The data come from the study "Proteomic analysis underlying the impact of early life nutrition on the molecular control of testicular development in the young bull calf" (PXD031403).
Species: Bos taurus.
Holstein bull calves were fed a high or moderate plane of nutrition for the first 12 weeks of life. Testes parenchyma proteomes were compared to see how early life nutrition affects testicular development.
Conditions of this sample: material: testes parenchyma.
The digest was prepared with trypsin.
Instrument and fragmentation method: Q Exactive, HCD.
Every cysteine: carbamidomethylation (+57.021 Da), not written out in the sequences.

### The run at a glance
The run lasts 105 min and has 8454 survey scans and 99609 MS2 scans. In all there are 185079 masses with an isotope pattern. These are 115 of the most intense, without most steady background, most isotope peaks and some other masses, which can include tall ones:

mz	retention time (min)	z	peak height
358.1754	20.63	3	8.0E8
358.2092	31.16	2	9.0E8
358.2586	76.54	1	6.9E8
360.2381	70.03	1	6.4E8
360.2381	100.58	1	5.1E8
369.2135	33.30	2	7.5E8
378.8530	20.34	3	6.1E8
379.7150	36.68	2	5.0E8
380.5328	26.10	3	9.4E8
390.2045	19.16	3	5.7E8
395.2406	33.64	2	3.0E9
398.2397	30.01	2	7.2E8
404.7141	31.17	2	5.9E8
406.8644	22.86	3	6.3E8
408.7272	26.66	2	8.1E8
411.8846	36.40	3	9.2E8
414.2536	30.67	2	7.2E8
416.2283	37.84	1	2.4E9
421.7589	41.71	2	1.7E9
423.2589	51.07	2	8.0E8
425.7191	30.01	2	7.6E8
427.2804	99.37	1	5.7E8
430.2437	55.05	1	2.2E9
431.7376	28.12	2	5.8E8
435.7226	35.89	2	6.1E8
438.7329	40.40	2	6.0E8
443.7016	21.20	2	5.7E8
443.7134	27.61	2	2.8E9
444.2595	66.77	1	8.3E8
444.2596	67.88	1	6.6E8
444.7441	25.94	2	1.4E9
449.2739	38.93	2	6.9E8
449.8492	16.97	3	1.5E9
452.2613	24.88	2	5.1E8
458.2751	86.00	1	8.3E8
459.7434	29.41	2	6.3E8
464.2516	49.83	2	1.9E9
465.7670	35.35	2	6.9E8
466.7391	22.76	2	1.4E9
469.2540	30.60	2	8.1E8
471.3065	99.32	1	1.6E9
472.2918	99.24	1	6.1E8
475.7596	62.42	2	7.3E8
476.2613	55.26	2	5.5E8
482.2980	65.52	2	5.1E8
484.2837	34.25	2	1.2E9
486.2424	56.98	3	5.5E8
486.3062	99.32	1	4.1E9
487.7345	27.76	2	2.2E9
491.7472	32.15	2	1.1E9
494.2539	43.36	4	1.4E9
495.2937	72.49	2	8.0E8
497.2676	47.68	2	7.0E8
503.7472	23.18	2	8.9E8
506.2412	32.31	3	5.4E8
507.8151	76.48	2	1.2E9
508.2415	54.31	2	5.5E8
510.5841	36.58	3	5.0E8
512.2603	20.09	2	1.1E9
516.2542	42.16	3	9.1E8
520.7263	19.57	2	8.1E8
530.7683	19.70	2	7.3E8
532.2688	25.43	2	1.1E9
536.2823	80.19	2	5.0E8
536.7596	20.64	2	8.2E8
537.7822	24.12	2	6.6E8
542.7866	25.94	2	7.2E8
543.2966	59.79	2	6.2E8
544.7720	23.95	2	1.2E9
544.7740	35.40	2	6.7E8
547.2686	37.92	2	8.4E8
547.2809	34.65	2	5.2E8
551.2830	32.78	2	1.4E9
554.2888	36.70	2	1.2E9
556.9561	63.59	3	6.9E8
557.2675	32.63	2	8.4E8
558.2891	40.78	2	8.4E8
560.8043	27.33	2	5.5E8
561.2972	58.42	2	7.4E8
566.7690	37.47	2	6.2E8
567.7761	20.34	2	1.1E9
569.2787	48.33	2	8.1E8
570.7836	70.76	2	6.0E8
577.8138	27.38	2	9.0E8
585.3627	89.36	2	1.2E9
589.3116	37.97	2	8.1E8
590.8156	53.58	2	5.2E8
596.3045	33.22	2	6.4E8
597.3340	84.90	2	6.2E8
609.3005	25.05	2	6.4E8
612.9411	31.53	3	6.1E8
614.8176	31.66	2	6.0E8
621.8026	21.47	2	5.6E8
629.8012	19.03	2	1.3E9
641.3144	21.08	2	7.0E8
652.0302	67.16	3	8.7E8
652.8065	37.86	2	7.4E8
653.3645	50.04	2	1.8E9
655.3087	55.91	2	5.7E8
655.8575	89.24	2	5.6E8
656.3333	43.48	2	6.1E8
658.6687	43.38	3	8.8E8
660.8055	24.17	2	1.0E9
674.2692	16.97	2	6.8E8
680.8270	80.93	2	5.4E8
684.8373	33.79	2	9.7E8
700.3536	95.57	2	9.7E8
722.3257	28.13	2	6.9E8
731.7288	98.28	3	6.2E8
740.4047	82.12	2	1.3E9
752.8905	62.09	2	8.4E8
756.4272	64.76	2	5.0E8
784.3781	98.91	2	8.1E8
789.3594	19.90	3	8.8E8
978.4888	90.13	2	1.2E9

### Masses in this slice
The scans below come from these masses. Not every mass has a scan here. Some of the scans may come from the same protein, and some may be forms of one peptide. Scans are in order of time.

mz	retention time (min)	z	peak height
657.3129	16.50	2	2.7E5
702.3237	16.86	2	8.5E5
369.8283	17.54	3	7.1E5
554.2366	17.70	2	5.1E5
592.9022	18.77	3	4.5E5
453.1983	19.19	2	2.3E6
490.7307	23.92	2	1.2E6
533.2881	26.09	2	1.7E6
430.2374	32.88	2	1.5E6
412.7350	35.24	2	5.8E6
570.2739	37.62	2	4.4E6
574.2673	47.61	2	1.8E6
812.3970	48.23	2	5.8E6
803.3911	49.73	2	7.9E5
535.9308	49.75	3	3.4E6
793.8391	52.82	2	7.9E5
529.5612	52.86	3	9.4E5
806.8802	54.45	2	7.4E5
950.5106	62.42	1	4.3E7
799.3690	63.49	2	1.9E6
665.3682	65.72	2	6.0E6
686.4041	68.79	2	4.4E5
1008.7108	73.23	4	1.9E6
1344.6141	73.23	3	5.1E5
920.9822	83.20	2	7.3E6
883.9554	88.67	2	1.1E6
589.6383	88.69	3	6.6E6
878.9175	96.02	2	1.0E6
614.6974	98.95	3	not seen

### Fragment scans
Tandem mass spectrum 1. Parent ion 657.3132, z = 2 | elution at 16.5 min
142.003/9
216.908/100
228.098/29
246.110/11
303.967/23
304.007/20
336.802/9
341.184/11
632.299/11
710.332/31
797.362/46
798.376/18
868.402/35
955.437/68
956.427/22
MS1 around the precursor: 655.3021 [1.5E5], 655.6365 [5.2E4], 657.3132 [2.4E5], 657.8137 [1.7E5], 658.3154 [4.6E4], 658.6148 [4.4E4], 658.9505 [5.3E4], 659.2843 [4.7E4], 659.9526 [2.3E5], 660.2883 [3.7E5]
Leading candidate: GSTISASGSSGSSTK, probability 90%
Annotation: 710.332 = y8, 797.362 = y9, 868.402 = y10, 955.437 = y11, 246.110 = b3, 228.098 = b3-H2O, 341.184 = b4-H2O

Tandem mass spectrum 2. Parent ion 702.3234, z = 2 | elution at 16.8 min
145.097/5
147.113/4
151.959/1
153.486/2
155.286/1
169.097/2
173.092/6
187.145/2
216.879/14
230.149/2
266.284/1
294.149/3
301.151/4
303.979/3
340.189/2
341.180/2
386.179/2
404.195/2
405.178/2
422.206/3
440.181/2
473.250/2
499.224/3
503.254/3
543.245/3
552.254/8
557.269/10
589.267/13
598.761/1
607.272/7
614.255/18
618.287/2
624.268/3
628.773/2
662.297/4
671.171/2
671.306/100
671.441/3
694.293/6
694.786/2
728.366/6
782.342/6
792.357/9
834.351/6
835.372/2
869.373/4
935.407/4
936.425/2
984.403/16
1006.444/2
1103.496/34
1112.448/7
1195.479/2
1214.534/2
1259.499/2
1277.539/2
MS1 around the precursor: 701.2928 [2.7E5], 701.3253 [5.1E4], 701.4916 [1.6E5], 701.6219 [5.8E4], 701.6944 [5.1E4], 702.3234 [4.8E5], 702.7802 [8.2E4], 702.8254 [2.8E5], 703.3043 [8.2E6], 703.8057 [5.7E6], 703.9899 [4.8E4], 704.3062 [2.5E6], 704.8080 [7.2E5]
Leading candidate: TAQPATSEDAQER, probability 99%
Annotation: 503.254 = y4, 618.287 = y5, 834.351 = y7, 935.407 = y8, 1006.444 = y9, 1103.496 = y10, 552.254 = y10(2+), 173.092 = b2, 301.151 = b3, 543.245 = y10-H2O(2+), 1214.534 = y11-NH3, 607.272 = y11-H2O(2+), 145.097 = a2

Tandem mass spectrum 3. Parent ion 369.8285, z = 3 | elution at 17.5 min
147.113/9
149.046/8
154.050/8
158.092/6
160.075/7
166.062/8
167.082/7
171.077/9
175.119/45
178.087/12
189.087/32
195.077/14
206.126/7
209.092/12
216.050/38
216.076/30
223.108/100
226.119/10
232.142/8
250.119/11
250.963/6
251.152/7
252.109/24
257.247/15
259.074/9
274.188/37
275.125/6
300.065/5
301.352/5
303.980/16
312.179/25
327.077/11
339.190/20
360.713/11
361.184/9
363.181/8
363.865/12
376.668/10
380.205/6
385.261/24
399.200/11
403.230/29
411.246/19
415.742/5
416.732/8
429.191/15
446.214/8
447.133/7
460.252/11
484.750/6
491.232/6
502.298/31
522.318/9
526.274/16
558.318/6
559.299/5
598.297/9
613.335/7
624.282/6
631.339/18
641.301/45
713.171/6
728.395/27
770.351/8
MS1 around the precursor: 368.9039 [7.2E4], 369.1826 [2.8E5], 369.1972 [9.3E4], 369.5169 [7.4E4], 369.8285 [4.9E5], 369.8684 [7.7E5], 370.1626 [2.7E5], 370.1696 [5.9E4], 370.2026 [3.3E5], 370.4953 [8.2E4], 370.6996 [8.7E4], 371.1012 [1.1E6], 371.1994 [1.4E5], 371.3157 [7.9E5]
Leading candidate: SYSEDDVHR, probability 99%
Annotation: 175.119 = y1, 312.179 = y2, 411.246 = y3, 206.126 = y3(2+), 526.274 = y4, 641.301 = y5, 770.351 = y6, 429.191 = y7(2+), 158.092 = y1-NH3, 376.668 = y6-H2O(2+), 223.108 = a2, 447.133 = SEDD internal

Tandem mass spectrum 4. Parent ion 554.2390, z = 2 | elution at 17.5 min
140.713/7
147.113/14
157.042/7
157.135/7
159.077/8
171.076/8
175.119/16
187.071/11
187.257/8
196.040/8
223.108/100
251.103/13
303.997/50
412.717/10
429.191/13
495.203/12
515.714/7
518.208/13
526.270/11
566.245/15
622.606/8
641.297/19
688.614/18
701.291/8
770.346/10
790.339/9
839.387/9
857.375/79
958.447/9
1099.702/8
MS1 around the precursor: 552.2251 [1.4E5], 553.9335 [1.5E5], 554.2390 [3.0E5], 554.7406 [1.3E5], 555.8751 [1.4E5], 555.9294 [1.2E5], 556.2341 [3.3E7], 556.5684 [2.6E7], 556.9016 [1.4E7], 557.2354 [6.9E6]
The same neutral mass as scan 3, at another charge and at about the same time. Recurring here: scan 3's y1, y4, y5, y6 and y7(2+).
Leading candidate: SYSEDDVHR, probability 99%
Annotation: 175.119 = y1, 526.270 = y4, 641.297 = y5, 770.346 = y6, 857.375 = y7, 429.191 = y7(2+), 251.103 = b2, 223.108 = a2

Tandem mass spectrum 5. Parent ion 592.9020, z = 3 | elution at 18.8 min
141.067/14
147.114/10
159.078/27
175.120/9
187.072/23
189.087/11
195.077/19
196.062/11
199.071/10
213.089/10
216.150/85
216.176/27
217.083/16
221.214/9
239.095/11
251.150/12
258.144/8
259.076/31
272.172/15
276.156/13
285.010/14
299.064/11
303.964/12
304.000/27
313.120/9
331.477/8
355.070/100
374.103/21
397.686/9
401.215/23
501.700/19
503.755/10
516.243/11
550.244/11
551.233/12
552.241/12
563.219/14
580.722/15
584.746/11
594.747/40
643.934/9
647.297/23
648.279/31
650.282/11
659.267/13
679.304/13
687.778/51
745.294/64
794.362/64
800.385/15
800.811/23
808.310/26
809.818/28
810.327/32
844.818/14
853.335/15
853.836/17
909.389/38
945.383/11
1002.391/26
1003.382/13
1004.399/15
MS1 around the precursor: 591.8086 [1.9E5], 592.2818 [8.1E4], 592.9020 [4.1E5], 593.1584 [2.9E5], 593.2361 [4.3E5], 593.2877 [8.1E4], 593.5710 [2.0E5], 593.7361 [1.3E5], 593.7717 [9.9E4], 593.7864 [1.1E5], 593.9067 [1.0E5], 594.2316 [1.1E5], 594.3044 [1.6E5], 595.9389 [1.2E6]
Leading candidate: ASEDGESVGHCPSCQ[Deamidated]R, probability 65%
Annotation: 175.120 = y1, 551.233 = y4, 648.279 = y5, 808.310 = y6, 945.383 = y7, 1002.391 = y8, 501.700 = y8(2+), 594.747 = y10(2+), 659.267 = y11(2+), 687.778 = y12(2+), 745.294 = y13(2+), 809.818 = y14(2+), 853.335 = y15(2+), 159.078 = b2, 800.811 = y14-H2O(2+), 844.818 = y15-NH3(2+), 141.067 = b2-H2O, 853.836 = y15(2+) 13C

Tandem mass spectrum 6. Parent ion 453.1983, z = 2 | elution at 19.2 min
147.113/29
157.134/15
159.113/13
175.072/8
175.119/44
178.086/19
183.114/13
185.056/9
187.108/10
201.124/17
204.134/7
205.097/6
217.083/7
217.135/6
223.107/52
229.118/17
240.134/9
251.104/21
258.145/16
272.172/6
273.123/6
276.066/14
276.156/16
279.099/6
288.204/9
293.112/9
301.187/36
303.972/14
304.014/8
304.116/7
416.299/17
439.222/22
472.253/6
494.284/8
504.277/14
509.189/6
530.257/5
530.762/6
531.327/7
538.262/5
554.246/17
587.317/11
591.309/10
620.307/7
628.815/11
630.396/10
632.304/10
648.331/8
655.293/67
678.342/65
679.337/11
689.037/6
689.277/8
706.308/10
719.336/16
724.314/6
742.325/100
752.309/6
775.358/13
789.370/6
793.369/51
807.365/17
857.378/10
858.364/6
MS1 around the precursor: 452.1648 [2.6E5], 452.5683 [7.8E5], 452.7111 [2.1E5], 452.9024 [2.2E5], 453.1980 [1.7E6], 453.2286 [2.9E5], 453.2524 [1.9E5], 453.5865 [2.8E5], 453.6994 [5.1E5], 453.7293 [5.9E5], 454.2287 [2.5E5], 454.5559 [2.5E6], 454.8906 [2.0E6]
Leading candidate: YSTDYEK, probability 99%
Annotation: 147.113 = y1, 276.156 = y2, 439.222 = y3, 554.246 = y4, 655.293 = y5, 742.325 = y6, 251.104 = b2, 258.145 = y2-H2O, 724.314 = y6-H2O, 223.107 = a2, 304.116 = STD internal, 509.189 = TDYE internal

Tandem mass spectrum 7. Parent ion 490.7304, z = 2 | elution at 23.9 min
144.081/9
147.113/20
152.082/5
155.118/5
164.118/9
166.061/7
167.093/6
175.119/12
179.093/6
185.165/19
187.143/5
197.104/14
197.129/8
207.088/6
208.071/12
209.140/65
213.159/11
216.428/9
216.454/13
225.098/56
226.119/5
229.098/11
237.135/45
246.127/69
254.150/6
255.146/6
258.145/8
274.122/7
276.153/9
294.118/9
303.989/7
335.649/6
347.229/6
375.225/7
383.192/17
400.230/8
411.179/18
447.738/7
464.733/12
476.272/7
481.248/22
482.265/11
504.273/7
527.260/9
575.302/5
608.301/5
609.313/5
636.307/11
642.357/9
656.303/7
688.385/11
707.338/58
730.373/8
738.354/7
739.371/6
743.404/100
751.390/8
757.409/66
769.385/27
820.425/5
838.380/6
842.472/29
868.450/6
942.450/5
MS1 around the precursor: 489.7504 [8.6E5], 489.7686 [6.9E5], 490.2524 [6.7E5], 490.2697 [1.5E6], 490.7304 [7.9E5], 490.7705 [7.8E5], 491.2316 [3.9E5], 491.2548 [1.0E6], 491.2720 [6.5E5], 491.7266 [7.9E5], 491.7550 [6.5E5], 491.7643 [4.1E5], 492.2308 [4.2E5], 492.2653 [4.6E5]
Leading candidate: CIACETVK, probability 99%
Annotation: 147.113 = y1, 347.229 = y3, 476.272 = y4, 636.307 = y5, 707.338 = y6, 820.425 = y7, 274.122 = b2, 246.127 = a2
Apparently also in the isolation window: HVTLEQPR, charge 2, m/z 490.27; its peaks: 175.119 = y1, 237.135 = b2, 400.230 = y3, 642.357 = y5, 743.404 = y6, 842.472 = y7

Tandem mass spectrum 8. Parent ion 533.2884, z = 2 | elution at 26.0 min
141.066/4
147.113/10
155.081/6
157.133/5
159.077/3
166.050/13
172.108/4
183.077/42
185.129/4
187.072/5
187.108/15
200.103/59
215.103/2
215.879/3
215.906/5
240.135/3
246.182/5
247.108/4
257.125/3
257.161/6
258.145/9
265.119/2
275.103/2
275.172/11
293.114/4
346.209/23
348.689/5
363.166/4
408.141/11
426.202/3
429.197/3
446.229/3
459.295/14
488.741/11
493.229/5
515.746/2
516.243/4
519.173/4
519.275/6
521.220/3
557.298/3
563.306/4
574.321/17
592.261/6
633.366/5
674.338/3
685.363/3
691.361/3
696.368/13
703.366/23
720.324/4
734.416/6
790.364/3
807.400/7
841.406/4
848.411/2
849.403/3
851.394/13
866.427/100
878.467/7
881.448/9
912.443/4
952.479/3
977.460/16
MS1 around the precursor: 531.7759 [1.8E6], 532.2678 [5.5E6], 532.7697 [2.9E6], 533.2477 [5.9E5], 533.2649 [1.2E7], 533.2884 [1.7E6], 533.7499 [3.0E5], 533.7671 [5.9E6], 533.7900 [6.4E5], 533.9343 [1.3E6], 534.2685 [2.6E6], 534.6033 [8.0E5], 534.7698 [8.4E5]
Leading candidate: LAGGAPETPPR, probability 90%
Annotation: 696.368 = y6, 348.689 = y6(2+), 881.448 = y9, 952.479 = y10, 185.129 = b2, 807.400 = y8-NH3, 157.133 = a2

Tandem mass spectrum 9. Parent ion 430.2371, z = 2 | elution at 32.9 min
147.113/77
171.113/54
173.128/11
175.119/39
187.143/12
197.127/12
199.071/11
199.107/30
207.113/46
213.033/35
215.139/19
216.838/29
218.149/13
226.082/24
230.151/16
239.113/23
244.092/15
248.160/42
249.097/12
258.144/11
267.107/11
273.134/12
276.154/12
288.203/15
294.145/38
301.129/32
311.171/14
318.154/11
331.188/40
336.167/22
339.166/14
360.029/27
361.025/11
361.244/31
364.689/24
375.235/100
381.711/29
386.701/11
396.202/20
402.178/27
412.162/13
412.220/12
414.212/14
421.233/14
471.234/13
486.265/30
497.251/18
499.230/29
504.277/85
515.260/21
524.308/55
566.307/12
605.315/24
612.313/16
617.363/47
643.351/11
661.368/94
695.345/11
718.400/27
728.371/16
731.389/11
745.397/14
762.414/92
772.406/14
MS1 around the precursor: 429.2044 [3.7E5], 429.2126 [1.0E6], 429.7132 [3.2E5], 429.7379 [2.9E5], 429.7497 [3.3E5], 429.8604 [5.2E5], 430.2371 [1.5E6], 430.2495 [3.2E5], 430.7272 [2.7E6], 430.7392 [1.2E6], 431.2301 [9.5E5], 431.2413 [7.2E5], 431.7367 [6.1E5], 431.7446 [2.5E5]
Leading candidate: HYTLPTK, probability 95%
Annotation: 147.113 = y1, 248.160 = y2, 301.129 = b2, 402.178 = b3, 515.260 = b4, 612.313 = b5, 230.151 = y2-H2O, 497.251 = b4-H2O, 695.345 = b6-H2O, 273.134 = a2, 421.233 = parent-H2O(2+)

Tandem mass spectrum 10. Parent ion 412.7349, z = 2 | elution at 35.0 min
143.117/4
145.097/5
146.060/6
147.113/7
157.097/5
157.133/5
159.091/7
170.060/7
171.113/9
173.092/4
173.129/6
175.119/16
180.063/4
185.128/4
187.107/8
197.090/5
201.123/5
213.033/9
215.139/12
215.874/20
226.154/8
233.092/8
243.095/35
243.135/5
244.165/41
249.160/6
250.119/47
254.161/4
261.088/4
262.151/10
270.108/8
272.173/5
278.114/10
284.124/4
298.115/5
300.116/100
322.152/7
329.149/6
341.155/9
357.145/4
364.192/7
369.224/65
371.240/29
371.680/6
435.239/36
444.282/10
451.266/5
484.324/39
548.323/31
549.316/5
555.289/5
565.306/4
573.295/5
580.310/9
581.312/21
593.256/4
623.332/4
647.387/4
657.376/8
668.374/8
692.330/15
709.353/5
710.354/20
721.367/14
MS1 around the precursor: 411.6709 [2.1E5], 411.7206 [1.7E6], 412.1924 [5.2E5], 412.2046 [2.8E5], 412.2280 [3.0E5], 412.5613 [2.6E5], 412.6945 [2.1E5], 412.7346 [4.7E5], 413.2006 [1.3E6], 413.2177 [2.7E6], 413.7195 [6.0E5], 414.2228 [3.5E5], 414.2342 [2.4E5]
Leading candidate: GVLADPRP, probability 90%
Annotation: 272.173 = y2, 369.224 = y3, 555.289 = y5, 668.374 = y6, 157.097 = b2, 254.161 = y2-H2O

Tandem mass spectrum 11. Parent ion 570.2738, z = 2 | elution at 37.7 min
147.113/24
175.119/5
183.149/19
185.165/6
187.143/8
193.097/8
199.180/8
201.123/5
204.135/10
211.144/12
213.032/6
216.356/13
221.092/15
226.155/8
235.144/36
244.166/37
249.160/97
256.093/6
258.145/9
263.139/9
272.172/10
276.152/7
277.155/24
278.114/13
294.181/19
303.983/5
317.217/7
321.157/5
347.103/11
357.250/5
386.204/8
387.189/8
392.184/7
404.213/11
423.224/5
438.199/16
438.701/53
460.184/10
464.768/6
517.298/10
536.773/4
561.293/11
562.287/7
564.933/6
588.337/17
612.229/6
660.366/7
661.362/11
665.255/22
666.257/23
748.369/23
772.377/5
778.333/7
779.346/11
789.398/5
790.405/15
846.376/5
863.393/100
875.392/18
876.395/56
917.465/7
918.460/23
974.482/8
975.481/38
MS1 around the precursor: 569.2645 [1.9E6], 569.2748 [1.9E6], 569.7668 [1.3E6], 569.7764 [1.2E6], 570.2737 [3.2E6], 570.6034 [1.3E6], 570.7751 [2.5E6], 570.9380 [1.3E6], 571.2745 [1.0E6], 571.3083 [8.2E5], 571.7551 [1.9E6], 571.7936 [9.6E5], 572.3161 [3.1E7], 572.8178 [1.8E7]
Leading candidate: YLDCALQEK, probability 99%
Annotation: 147.113 = y1, 276.152 = y2, 404.213 = y3, 517.298 = y4, 588.337 = y5, 748.369 = y6, 863.393 = y7, 277.155 = b2, 392.184 = b3, 258.145 = y2-H2O, 386.204 = y3-H2O, 387.189 = y3-NH3, 846.376 = b7-H2O, 249.160 = a2, 347.103 = DCA internal, 460.184 = LDCA internal
Apparently also in the isolation window: YGGAEVDELGK, charge 2, m/z 569.28; its peaks: 204.135 = y2, 221.092 = b2, 278.114 = b3, 317.217 = y3, 789.398 = y7, 974.482 = y10

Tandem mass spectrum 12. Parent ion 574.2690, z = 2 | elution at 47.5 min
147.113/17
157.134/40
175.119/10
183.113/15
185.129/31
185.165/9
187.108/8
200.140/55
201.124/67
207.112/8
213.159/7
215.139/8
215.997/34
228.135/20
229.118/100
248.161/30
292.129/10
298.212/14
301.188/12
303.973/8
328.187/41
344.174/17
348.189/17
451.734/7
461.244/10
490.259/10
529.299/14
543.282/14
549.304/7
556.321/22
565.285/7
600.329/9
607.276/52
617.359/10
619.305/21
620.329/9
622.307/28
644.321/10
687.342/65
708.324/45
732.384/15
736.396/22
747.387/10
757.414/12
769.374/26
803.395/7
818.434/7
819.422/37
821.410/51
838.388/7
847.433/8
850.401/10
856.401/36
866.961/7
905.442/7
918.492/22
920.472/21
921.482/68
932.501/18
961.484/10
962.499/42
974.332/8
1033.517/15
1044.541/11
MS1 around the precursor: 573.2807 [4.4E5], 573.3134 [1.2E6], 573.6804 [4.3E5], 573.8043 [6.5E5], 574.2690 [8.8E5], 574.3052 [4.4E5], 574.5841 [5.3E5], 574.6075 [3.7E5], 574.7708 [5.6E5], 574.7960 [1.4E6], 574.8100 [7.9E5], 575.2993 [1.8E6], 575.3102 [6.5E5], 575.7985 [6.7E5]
Leading candidate: SGFSFGTTDTK, probability 90%
Annotation: 147.113 = y1, 248.161 = y2, 565.285 = y5, 622.307 = y6, 769.374 = y7, 856.401 = y8, 292.129 = b3, 838.388 = y8-H2O
Apparently also in the isolation window: DLVLTPEM[Oxidation]SK, charge 2, m/z 574.80; its peaks: 229.118 = b2, 328.187 = b3, 607.276 = y5, 708.324 = y6, 821.410 = y7, 920.472 = y8

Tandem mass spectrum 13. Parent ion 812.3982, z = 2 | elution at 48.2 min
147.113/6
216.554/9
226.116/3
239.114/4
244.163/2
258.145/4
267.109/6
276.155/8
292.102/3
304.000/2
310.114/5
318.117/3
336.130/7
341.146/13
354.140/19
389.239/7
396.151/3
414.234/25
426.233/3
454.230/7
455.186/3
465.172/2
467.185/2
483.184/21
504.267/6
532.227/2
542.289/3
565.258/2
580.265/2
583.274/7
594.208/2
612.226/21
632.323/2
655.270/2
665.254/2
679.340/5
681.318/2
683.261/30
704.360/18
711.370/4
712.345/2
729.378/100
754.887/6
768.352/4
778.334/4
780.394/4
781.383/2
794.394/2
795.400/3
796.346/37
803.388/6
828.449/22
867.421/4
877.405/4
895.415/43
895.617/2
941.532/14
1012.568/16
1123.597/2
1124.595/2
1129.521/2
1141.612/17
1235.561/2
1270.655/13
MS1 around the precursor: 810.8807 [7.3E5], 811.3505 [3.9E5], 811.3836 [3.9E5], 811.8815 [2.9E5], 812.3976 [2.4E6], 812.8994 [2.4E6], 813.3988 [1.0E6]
Leading candidate: DTHEEALVPQDIEK, probability 99%
Annotation: 147.113 = y1, 276.155 = y2, 389.239 = y3, 504.267 = y4, 632.323 = y5, 729.378 = y6, 828.449 = y7, 941.532 = y8, 1012.568 = y9, 1141.612 = y10, 1270.655 = y11, 704.360 = y12(2+), 754.887 = y13(2+), 354.140 = b3, 483.184 = b4, 612.226 = b5, 683.261 = b6, 796.346 = b7, 895.415 = b8, 1235.561 = b11, 258.145 = y2-H2O, 711.370 = y6-H2O, 712.345 = y6-NH3, 1123.597 = y10-H2O, 336.130 = b3-H2O, 465.172 = b4-H2O, 665.254 = b6-H2O, 778.334 = b7-H2O, 877.405 = b8-H2O, 455.186 = a4, 655.270 = a6, 768.352 = a7, 867.421 = a8, 803.388 = parent-H2O(2+), 239.114 = TH internal, 267.109 = HE internal, 341.146 = PQD internal, 396.151 = HEE internal, 454.230 = PQDI internal, 467.185 = HEEA internal, 583.274 = PQDIE internal, 1124.595 = y10-H2O 13C

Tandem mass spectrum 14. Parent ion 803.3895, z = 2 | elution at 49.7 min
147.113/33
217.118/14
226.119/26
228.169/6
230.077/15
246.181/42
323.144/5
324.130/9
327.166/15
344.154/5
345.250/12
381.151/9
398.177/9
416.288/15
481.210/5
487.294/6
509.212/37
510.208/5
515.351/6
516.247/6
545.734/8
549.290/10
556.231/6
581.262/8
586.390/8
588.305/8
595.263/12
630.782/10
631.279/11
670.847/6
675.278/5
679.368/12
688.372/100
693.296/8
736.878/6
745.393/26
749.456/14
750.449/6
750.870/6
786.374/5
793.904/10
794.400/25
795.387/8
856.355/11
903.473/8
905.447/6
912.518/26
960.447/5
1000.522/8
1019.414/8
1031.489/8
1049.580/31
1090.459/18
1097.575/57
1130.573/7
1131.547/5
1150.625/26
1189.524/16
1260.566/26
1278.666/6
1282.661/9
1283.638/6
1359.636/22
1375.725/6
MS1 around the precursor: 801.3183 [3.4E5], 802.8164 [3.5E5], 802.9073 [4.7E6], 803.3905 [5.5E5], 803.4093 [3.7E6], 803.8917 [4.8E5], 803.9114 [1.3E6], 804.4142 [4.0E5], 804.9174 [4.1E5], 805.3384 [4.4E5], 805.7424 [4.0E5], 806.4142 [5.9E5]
Leading candidate: DAHGQPPGPFDAQIR, probability 90%
Annotation: 487.294 = y4, 903.473 = y8, 1000.522 = y9, 1097.575 = y10, 549.290 = y10(2+), 1282.661 = y12, 324.130 = b3, 381.151 = b4, 509.212 = b5, 736.878 = y14-H2O(2+), 794.400 = parent-H2O(2+), 323.144 = HGQ internal
Apparently also in the isolation window: DNPQTHYYAVAVVK, charge 2, m/z 802.91; its peaks: 147.113 = y1, 230.077 = b2, 246.181 = y2, 345.250 = y3, 416.288 = y4, 586.390 = y6, 693.296 = b6, 749.456 = y7, 856.355 = b7, 912.518 = y8, 1049.580 = y9, 1090.459 = b9, 1150.625 = y10, 1189.524 = b10, 1260.566 = b11, 1359.636 = b12

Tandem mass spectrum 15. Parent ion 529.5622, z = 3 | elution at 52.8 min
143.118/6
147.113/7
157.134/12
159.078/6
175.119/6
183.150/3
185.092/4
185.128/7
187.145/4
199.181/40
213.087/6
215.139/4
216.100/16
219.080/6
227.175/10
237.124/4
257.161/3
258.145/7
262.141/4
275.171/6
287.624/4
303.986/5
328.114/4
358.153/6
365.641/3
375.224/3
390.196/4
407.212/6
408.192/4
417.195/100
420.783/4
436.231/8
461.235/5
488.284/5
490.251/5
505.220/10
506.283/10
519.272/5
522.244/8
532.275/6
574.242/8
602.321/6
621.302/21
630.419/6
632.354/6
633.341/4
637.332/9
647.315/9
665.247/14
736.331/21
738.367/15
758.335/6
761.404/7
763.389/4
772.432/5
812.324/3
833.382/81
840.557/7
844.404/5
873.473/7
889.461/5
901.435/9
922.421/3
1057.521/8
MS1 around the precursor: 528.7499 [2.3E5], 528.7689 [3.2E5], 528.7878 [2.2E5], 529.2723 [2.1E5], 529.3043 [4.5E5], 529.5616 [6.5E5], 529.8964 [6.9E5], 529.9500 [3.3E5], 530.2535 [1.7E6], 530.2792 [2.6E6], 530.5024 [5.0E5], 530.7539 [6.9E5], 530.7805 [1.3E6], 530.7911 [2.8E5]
Leading candidate: HGYFCFQDAADQK, probability 90%
Annotation: 147.113 = y1, 275.171 = y2, 390.196 = y3, 461.235 = y4, 532.275 = y5, 922.421 = y8, 358.153 = b3, 505.220 = b4, 665.247 = b5, 812.324 = b6, 257.161 = y2-H2O, 258.145 = y2-NH3, 758.335 = y7-NH3

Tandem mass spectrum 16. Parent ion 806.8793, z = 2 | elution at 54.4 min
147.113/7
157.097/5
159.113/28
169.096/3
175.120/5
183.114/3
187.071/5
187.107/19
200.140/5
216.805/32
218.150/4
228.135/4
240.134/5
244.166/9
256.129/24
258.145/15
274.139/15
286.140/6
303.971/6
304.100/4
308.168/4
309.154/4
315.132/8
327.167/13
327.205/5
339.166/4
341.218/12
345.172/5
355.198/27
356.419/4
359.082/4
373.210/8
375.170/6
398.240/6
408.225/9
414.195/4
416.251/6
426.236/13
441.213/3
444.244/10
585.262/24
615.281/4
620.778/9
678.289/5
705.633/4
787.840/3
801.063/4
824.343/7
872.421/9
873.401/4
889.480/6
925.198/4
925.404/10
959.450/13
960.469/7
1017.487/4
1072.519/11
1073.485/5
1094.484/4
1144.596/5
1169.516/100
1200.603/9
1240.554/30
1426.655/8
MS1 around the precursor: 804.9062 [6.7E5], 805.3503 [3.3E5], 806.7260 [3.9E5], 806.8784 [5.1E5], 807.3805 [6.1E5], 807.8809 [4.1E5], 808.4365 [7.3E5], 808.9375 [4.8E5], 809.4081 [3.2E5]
Leading candidate: SVSVAPFTCQ[Deamidated]TSEAK, probability 95%
Annotation: 147.113 = y1, 218.150 = y2, 824.343 = y7, 925.404 = y8, 1169.516 = y10, 585.262 = y10(2+), 1240.554 = y11, 620.778 = y11(2+), 1426.655 = y13, 187.107 = b2, 274.139 = b3, 373.210 = b4, 444.244 = b5, 200.140 = y2-H2O, 169.096 = b2-H2O, 256.129 = b3-H2O, 355.198 = b4-H2O, 426.236 = b5-H2O, 159.113 = a2, 416.251 = a5, 240.134 = SVA-H2O internal, 258.145 = SVA internal

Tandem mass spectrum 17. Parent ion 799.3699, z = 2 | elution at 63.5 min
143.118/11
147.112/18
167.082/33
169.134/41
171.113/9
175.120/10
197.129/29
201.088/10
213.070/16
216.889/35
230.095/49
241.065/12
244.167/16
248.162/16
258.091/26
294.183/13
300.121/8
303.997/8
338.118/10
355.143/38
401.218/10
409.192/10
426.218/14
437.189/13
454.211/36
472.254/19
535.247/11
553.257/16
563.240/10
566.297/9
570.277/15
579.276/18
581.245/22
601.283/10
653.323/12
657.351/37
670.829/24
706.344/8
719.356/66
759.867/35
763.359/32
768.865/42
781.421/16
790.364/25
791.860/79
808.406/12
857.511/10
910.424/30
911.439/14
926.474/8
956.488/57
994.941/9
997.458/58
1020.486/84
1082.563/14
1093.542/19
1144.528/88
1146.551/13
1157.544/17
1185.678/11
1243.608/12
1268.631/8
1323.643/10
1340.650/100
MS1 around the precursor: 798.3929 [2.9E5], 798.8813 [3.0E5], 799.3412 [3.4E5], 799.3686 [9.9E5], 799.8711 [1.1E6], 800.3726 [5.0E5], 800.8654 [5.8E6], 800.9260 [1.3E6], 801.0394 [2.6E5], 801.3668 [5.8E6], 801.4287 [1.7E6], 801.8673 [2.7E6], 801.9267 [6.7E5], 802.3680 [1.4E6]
Leading candidate: CPPVFSFGNSEQTK, probability 99%
Annotation: 147.112 = y1, 248.162 = y2, 706.344 = y6, 763.359 = y7, 910.424 = y8, 997.458 = y9, 1144.528 = y10, 1243.608 = y11, 1340.650 = y12, 670.829 = y12(2+), 719.356 = y13(2+), 258.091 = b2, 355.143 = b3, 454.211 = b4, 601.283 = b5, 230.095 = a2, 426.218 = a4, 790.364 = parent-H2O(2+), 169.134 = PV-CO internal, 197.129 = PV internal, 294.183 = PPV internal

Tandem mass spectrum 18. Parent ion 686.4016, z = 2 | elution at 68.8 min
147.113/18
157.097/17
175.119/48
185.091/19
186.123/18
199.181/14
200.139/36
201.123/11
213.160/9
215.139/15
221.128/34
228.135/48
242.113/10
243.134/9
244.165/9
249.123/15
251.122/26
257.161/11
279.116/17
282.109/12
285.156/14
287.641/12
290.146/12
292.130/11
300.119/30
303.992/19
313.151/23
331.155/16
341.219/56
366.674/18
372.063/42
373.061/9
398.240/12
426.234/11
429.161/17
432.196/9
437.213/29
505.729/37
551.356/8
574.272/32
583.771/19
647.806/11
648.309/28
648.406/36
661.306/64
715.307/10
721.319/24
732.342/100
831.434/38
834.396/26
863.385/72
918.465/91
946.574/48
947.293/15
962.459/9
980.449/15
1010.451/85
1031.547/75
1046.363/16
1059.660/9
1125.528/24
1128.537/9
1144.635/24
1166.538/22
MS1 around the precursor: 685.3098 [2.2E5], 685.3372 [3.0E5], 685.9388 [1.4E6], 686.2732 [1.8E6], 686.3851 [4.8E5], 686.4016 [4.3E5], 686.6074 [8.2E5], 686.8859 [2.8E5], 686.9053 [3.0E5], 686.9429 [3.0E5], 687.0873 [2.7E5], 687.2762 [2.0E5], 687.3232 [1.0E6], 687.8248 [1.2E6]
Leading candidate: SGPAIGGALPPPPIK, probability 90%
Annotation: 147.113 = y1, 551.356 = y5, 648.406 = y6, 946.574 = y10, 1059.660 = y11, 242.113 = b3, 313.151 = b4, 426.234 = b5, 285.156 = a4, 398.240 = a5

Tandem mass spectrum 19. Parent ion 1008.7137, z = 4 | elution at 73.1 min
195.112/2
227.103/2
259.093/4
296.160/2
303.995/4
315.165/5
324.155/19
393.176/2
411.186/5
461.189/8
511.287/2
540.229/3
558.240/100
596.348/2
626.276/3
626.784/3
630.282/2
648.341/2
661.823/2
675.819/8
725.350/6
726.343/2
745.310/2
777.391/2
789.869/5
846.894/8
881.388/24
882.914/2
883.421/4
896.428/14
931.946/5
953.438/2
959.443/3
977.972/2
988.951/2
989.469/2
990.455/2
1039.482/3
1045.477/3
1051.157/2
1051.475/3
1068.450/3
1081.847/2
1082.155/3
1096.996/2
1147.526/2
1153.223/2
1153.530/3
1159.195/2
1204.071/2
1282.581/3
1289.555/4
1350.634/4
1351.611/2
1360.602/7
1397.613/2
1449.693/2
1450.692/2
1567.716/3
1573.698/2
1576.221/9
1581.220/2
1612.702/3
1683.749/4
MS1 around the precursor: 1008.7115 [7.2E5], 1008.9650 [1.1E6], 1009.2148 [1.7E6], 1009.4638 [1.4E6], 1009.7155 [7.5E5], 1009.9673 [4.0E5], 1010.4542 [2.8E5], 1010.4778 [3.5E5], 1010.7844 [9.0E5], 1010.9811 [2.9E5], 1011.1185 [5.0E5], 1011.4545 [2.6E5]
Leading candidate: KADPVHECQWVVENVANTDTLDTQREDPPEPPSEE, probability 99%
Annotation: 461.189 = y4, 558.240 = y5, 881.388 = y8, 315.165 = b3, 511.287 = b5, 648.341 = b6, 777.391 = b7, 626.276 = b10(2+), 1350.634 = b11, 675.819 = b11(2+), 1449.693 = b12, 725.350 = b12(2+), 789.869 = b13(2+), 846.894 = b14(2+), 896.428 = b15(2+), 931.946 = b16(2+), 1039.482 = b18(2+), 1096.996 = b19(2+), 1147.526 = b20(2+), 1204.071 = b21(2+), 1576.221 = b27(2+), 1051.157 = b27(3+), 259.093 = y2-H2O, 540.229 = y5-H2O, 1683.749 = y29-H2O(2+), 1567.716 = b27-NH3(2+), 195.112 = PP internal, 227.103 = PE internal, 324.155 = PPE internal, 411.186 = EPPS internal, 626.784 = b10(2+) 13C, 1450.692 = b12 13C

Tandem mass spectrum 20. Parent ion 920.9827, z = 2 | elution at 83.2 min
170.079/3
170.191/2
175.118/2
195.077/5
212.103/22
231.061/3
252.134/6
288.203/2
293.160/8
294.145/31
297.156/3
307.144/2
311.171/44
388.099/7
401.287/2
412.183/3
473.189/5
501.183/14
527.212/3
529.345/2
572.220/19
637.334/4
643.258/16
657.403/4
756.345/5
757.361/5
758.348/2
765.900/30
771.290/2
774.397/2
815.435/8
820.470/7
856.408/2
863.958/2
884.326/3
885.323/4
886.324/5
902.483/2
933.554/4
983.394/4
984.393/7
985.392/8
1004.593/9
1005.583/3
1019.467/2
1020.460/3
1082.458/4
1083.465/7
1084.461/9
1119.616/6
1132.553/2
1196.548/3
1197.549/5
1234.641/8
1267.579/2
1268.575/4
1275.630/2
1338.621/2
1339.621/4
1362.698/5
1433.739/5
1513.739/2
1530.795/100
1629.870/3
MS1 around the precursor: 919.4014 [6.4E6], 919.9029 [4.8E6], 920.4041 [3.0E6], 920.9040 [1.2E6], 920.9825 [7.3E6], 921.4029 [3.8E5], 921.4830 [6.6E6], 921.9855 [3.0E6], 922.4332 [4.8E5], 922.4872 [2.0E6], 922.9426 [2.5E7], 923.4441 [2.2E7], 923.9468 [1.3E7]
Leading candidate: NPVPAQDDALYQQLLR, probability 99%
Annotation: 175.118 = y1, 288.203 = y2, 401.287 = y3, 529.345 = y4, 657.403 = y5, 820.470 = y6, 933.554 = y7, 1004.593 = y8, 1119.616 = y9, 1234.641 = y10, 1362.698 = y11, 1433.739 = y12, 1530.795 = y13, 765.900 = y13(2+), 1629.870 = y14, 815.435 = y14(2+), 863.958 = y15(2+), 212.103 = b2, 311.171 = b3, 195.077 = b2-NH3, 293.160 = b3-H2O, 294.145 = b3-NH3, 231.061 = DD internal, 297.156 = PAQ internal, 412.183 = PAQD internal, 527.212 = PAQDD internal

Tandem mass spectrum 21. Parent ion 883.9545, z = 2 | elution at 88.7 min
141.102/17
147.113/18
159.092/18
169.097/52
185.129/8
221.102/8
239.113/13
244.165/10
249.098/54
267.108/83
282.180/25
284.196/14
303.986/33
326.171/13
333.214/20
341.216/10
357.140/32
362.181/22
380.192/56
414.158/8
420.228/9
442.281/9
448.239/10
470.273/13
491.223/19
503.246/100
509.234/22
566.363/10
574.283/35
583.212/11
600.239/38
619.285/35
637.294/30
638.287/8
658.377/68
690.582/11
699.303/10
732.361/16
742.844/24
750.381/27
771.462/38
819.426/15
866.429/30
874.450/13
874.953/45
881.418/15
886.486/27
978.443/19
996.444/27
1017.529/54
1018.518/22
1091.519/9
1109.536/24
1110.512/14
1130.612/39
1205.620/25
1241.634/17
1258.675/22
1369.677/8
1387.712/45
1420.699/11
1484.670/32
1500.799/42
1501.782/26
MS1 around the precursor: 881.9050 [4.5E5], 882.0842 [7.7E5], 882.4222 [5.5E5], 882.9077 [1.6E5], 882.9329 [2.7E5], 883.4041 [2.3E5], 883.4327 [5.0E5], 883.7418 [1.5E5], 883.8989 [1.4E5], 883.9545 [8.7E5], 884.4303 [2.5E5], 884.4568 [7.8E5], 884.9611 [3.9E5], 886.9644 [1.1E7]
Leading candidate: EHLEQLMDLPLDSVK, probability 99%
Annotation: 147.113 = y1, 333.214 = y3, 448.239 = y4, 658.377 = y6, 771.462 = y7, 886.486 = y8, 1017.529 = y9, 1130.612 = y10, 1258.675 = y11, 1387.712 = y12, 1500.799 = y13, 819.426 = y14(2+), 267.108 = b2, 380.192 = b3, 509.234 = b4, 637.294 = b5, 750.381 = b6, 881.418 = b7, 996.444 = b8, 1109.536 = b9, 1241.634 = y11-NH3, 249.098 = b2-H2O, 362.181 = b3-H2O, 491.223 = b4-H2O, 619.285 = b5-H2O, 732.361 = b6-H2O, 978.443 = b8-H2O, 1091.519 = b9-H2O, 239.113 = a2, 874.953 = parent-H2O(2+), 326.171 = DLP internal

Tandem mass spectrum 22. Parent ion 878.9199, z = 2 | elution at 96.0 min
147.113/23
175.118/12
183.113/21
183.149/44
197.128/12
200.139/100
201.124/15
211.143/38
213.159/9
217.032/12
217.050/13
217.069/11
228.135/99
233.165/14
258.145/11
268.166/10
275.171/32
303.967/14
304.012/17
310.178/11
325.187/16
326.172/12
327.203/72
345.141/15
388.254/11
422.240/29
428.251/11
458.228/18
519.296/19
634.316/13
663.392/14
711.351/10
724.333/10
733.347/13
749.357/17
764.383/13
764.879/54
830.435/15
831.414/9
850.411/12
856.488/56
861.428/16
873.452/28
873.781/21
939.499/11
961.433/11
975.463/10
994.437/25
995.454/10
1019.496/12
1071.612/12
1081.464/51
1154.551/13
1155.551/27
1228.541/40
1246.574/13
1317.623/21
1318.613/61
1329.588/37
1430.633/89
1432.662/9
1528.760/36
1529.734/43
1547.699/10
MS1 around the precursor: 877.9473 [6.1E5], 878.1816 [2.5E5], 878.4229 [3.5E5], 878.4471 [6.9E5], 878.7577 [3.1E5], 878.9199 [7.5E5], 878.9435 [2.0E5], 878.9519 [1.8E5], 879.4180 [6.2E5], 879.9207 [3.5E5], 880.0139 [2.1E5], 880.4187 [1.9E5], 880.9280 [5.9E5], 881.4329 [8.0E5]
Leading candidate: NLVTTFSNMDDMLQK, probability 99%
Annotation: 147.113 = y1, 275.171 = y2, 388.254 = y3, 519.296 = y4, 634.316 = y5, 749.357 = y6, 994.437 = y8, 1081.464 = y9, 1228.541 = y10, 1329.588 = y11, 1430.633 = y12, 228.135 = b2, 327.203 = b3, 428.251 = b4, 258.145 = y2-NH3, 310.178 = b3-NH3, 200.139 = a2, 183.113 = VT-H2O internal, 201.124 = VT internal, 213.159 = LV internal

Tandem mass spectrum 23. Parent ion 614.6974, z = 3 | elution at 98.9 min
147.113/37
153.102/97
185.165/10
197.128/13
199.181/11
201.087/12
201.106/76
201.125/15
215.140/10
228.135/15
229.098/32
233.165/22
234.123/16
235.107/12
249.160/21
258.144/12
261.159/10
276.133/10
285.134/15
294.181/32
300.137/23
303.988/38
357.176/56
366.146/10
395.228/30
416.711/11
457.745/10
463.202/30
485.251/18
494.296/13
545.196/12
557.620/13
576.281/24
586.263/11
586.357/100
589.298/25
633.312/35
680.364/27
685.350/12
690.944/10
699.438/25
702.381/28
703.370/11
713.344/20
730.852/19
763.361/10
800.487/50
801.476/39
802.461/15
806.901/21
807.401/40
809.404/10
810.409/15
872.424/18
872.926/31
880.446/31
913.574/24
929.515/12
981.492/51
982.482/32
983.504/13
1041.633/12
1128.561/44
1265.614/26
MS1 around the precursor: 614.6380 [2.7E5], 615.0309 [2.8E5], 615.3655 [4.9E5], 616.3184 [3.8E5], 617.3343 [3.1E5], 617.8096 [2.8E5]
Leading candidate: IFQEALVQITLPTLQK, probability 99%
Annotation: 147.113 = y1, 586.357 = y5, 699.438 = y6, 800.487 = y7, 913.574 = y8, 1041.633 = y9, 261.159 = b2, 589.298 = b5, 702.381 = b6, 929.515 = b8, 258.144 = y2-NH3, 685.350 = b6-NH3, 233.165 = a2

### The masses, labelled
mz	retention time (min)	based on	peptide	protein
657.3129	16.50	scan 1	GSTISASGSSGSSTK	SLTM
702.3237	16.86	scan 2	TAQPATSEDAQER	NIBAN1
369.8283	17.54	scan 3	SYSEDDVHR	YTHDF1
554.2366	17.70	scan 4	SYSEDDVHR	YTHDF1
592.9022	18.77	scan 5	ASEDGESVGHCPSCQ[Deamidated]R (uncertain)	CLIC3, if the peptide is right
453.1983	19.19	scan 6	YSTDYEK	NUP153
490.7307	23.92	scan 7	CIACETVK	NUP153
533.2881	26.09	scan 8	LAGGAPETPPR	UTF1
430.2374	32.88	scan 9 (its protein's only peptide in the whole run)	HYTLPTK	CSRNP3 (rests on one peptide)
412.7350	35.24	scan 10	GVLADPRP	UTF1
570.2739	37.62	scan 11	YLDCALQEK	CLIC3
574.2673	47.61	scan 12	SGFSFGTTDTK	NUP153
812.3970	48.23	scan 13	DTHEEALVPQDIEK	NIBAN1
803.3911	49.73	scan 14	DAHGQPPGPFDAQIR	UTF1
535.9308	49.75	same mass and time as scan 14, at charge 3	DAHGQPPGPFDAQIR	UTF1
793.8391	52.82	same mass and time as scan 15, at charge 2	HGYFCFQDAADQK	NIBAN1
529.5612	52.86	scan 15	HGYFCFQDAADQK	NIBAN1
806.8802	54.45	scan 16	SVSVAPFTCQ[Deamidated]TSEAK	NUP153
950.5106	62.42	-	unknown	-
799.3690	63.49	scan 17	CPPVFSFGNSEQTK	NUP153
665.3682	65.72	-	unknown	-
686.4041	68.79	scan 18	SGPAIGGALPPPPIK	YTHDF1
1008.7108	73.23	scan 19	KADPVHECQWVVENVANTDTLDTQREDPPEPPSEE	NIBAN1
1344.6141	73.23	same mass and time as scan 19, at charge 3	KADPVHECQWVVENVANTDTLDTQREDPPEPPSEE	NIBAN1
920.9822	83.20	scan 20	NPVPAQDDALYQQLLR	CLIC3
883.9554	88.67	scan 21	EHLEQLMDLPLDSVK	NIBAN1
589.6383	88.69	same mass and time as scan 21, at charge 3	EHLEQLMDLPLDSVK	NIBAN1
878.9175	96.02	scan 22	NLVTTFSNMDDMLQK	COL15A1
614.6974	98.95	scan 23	IFQEALVQITLPTLQK	NIBAN1

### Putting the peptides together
- Scans 2, 13, 15, 19, 21 and 23: 6 peptides of Niban apoptosis regulator 1 (NIBAN1, F1N2F1). These scans cover residues 278-290, 496-510, 600-615, 839-852 and 991-1038 of its 1038 residues.
- Scans 3, 4 and 18: 2 peptides of YTH domain-containing family protein (YTHDF1, E1BAQ2). These scans cover residues 246-260 and 390-398 of its 553 residues.
- Scans 6, 7, 12, 16 and 17: 5 peptides of Nuclear pore complex protein Nup153 (NUP153, A0A3Q1MAS6). These scans cover residues 405-411, 874-881, 1050-1075 and 1133-1146 of its 1480 residues.
- Scans 8, 10 and 14: 3 peptides of Undifferentiated embryonic cell transcription factor 1 (UTF1, F1MEP4). These scans cover residues 25-35, 136-150 and 342-349 of its 349 residues.
- Scans 11 and 20: 2 peptides of Chloride intracellular channel protein 3 (CLIC3, A6QL90). These scans cover residues 119-134 and 206-214 of its 237 residues. Scan 5 may belong here too.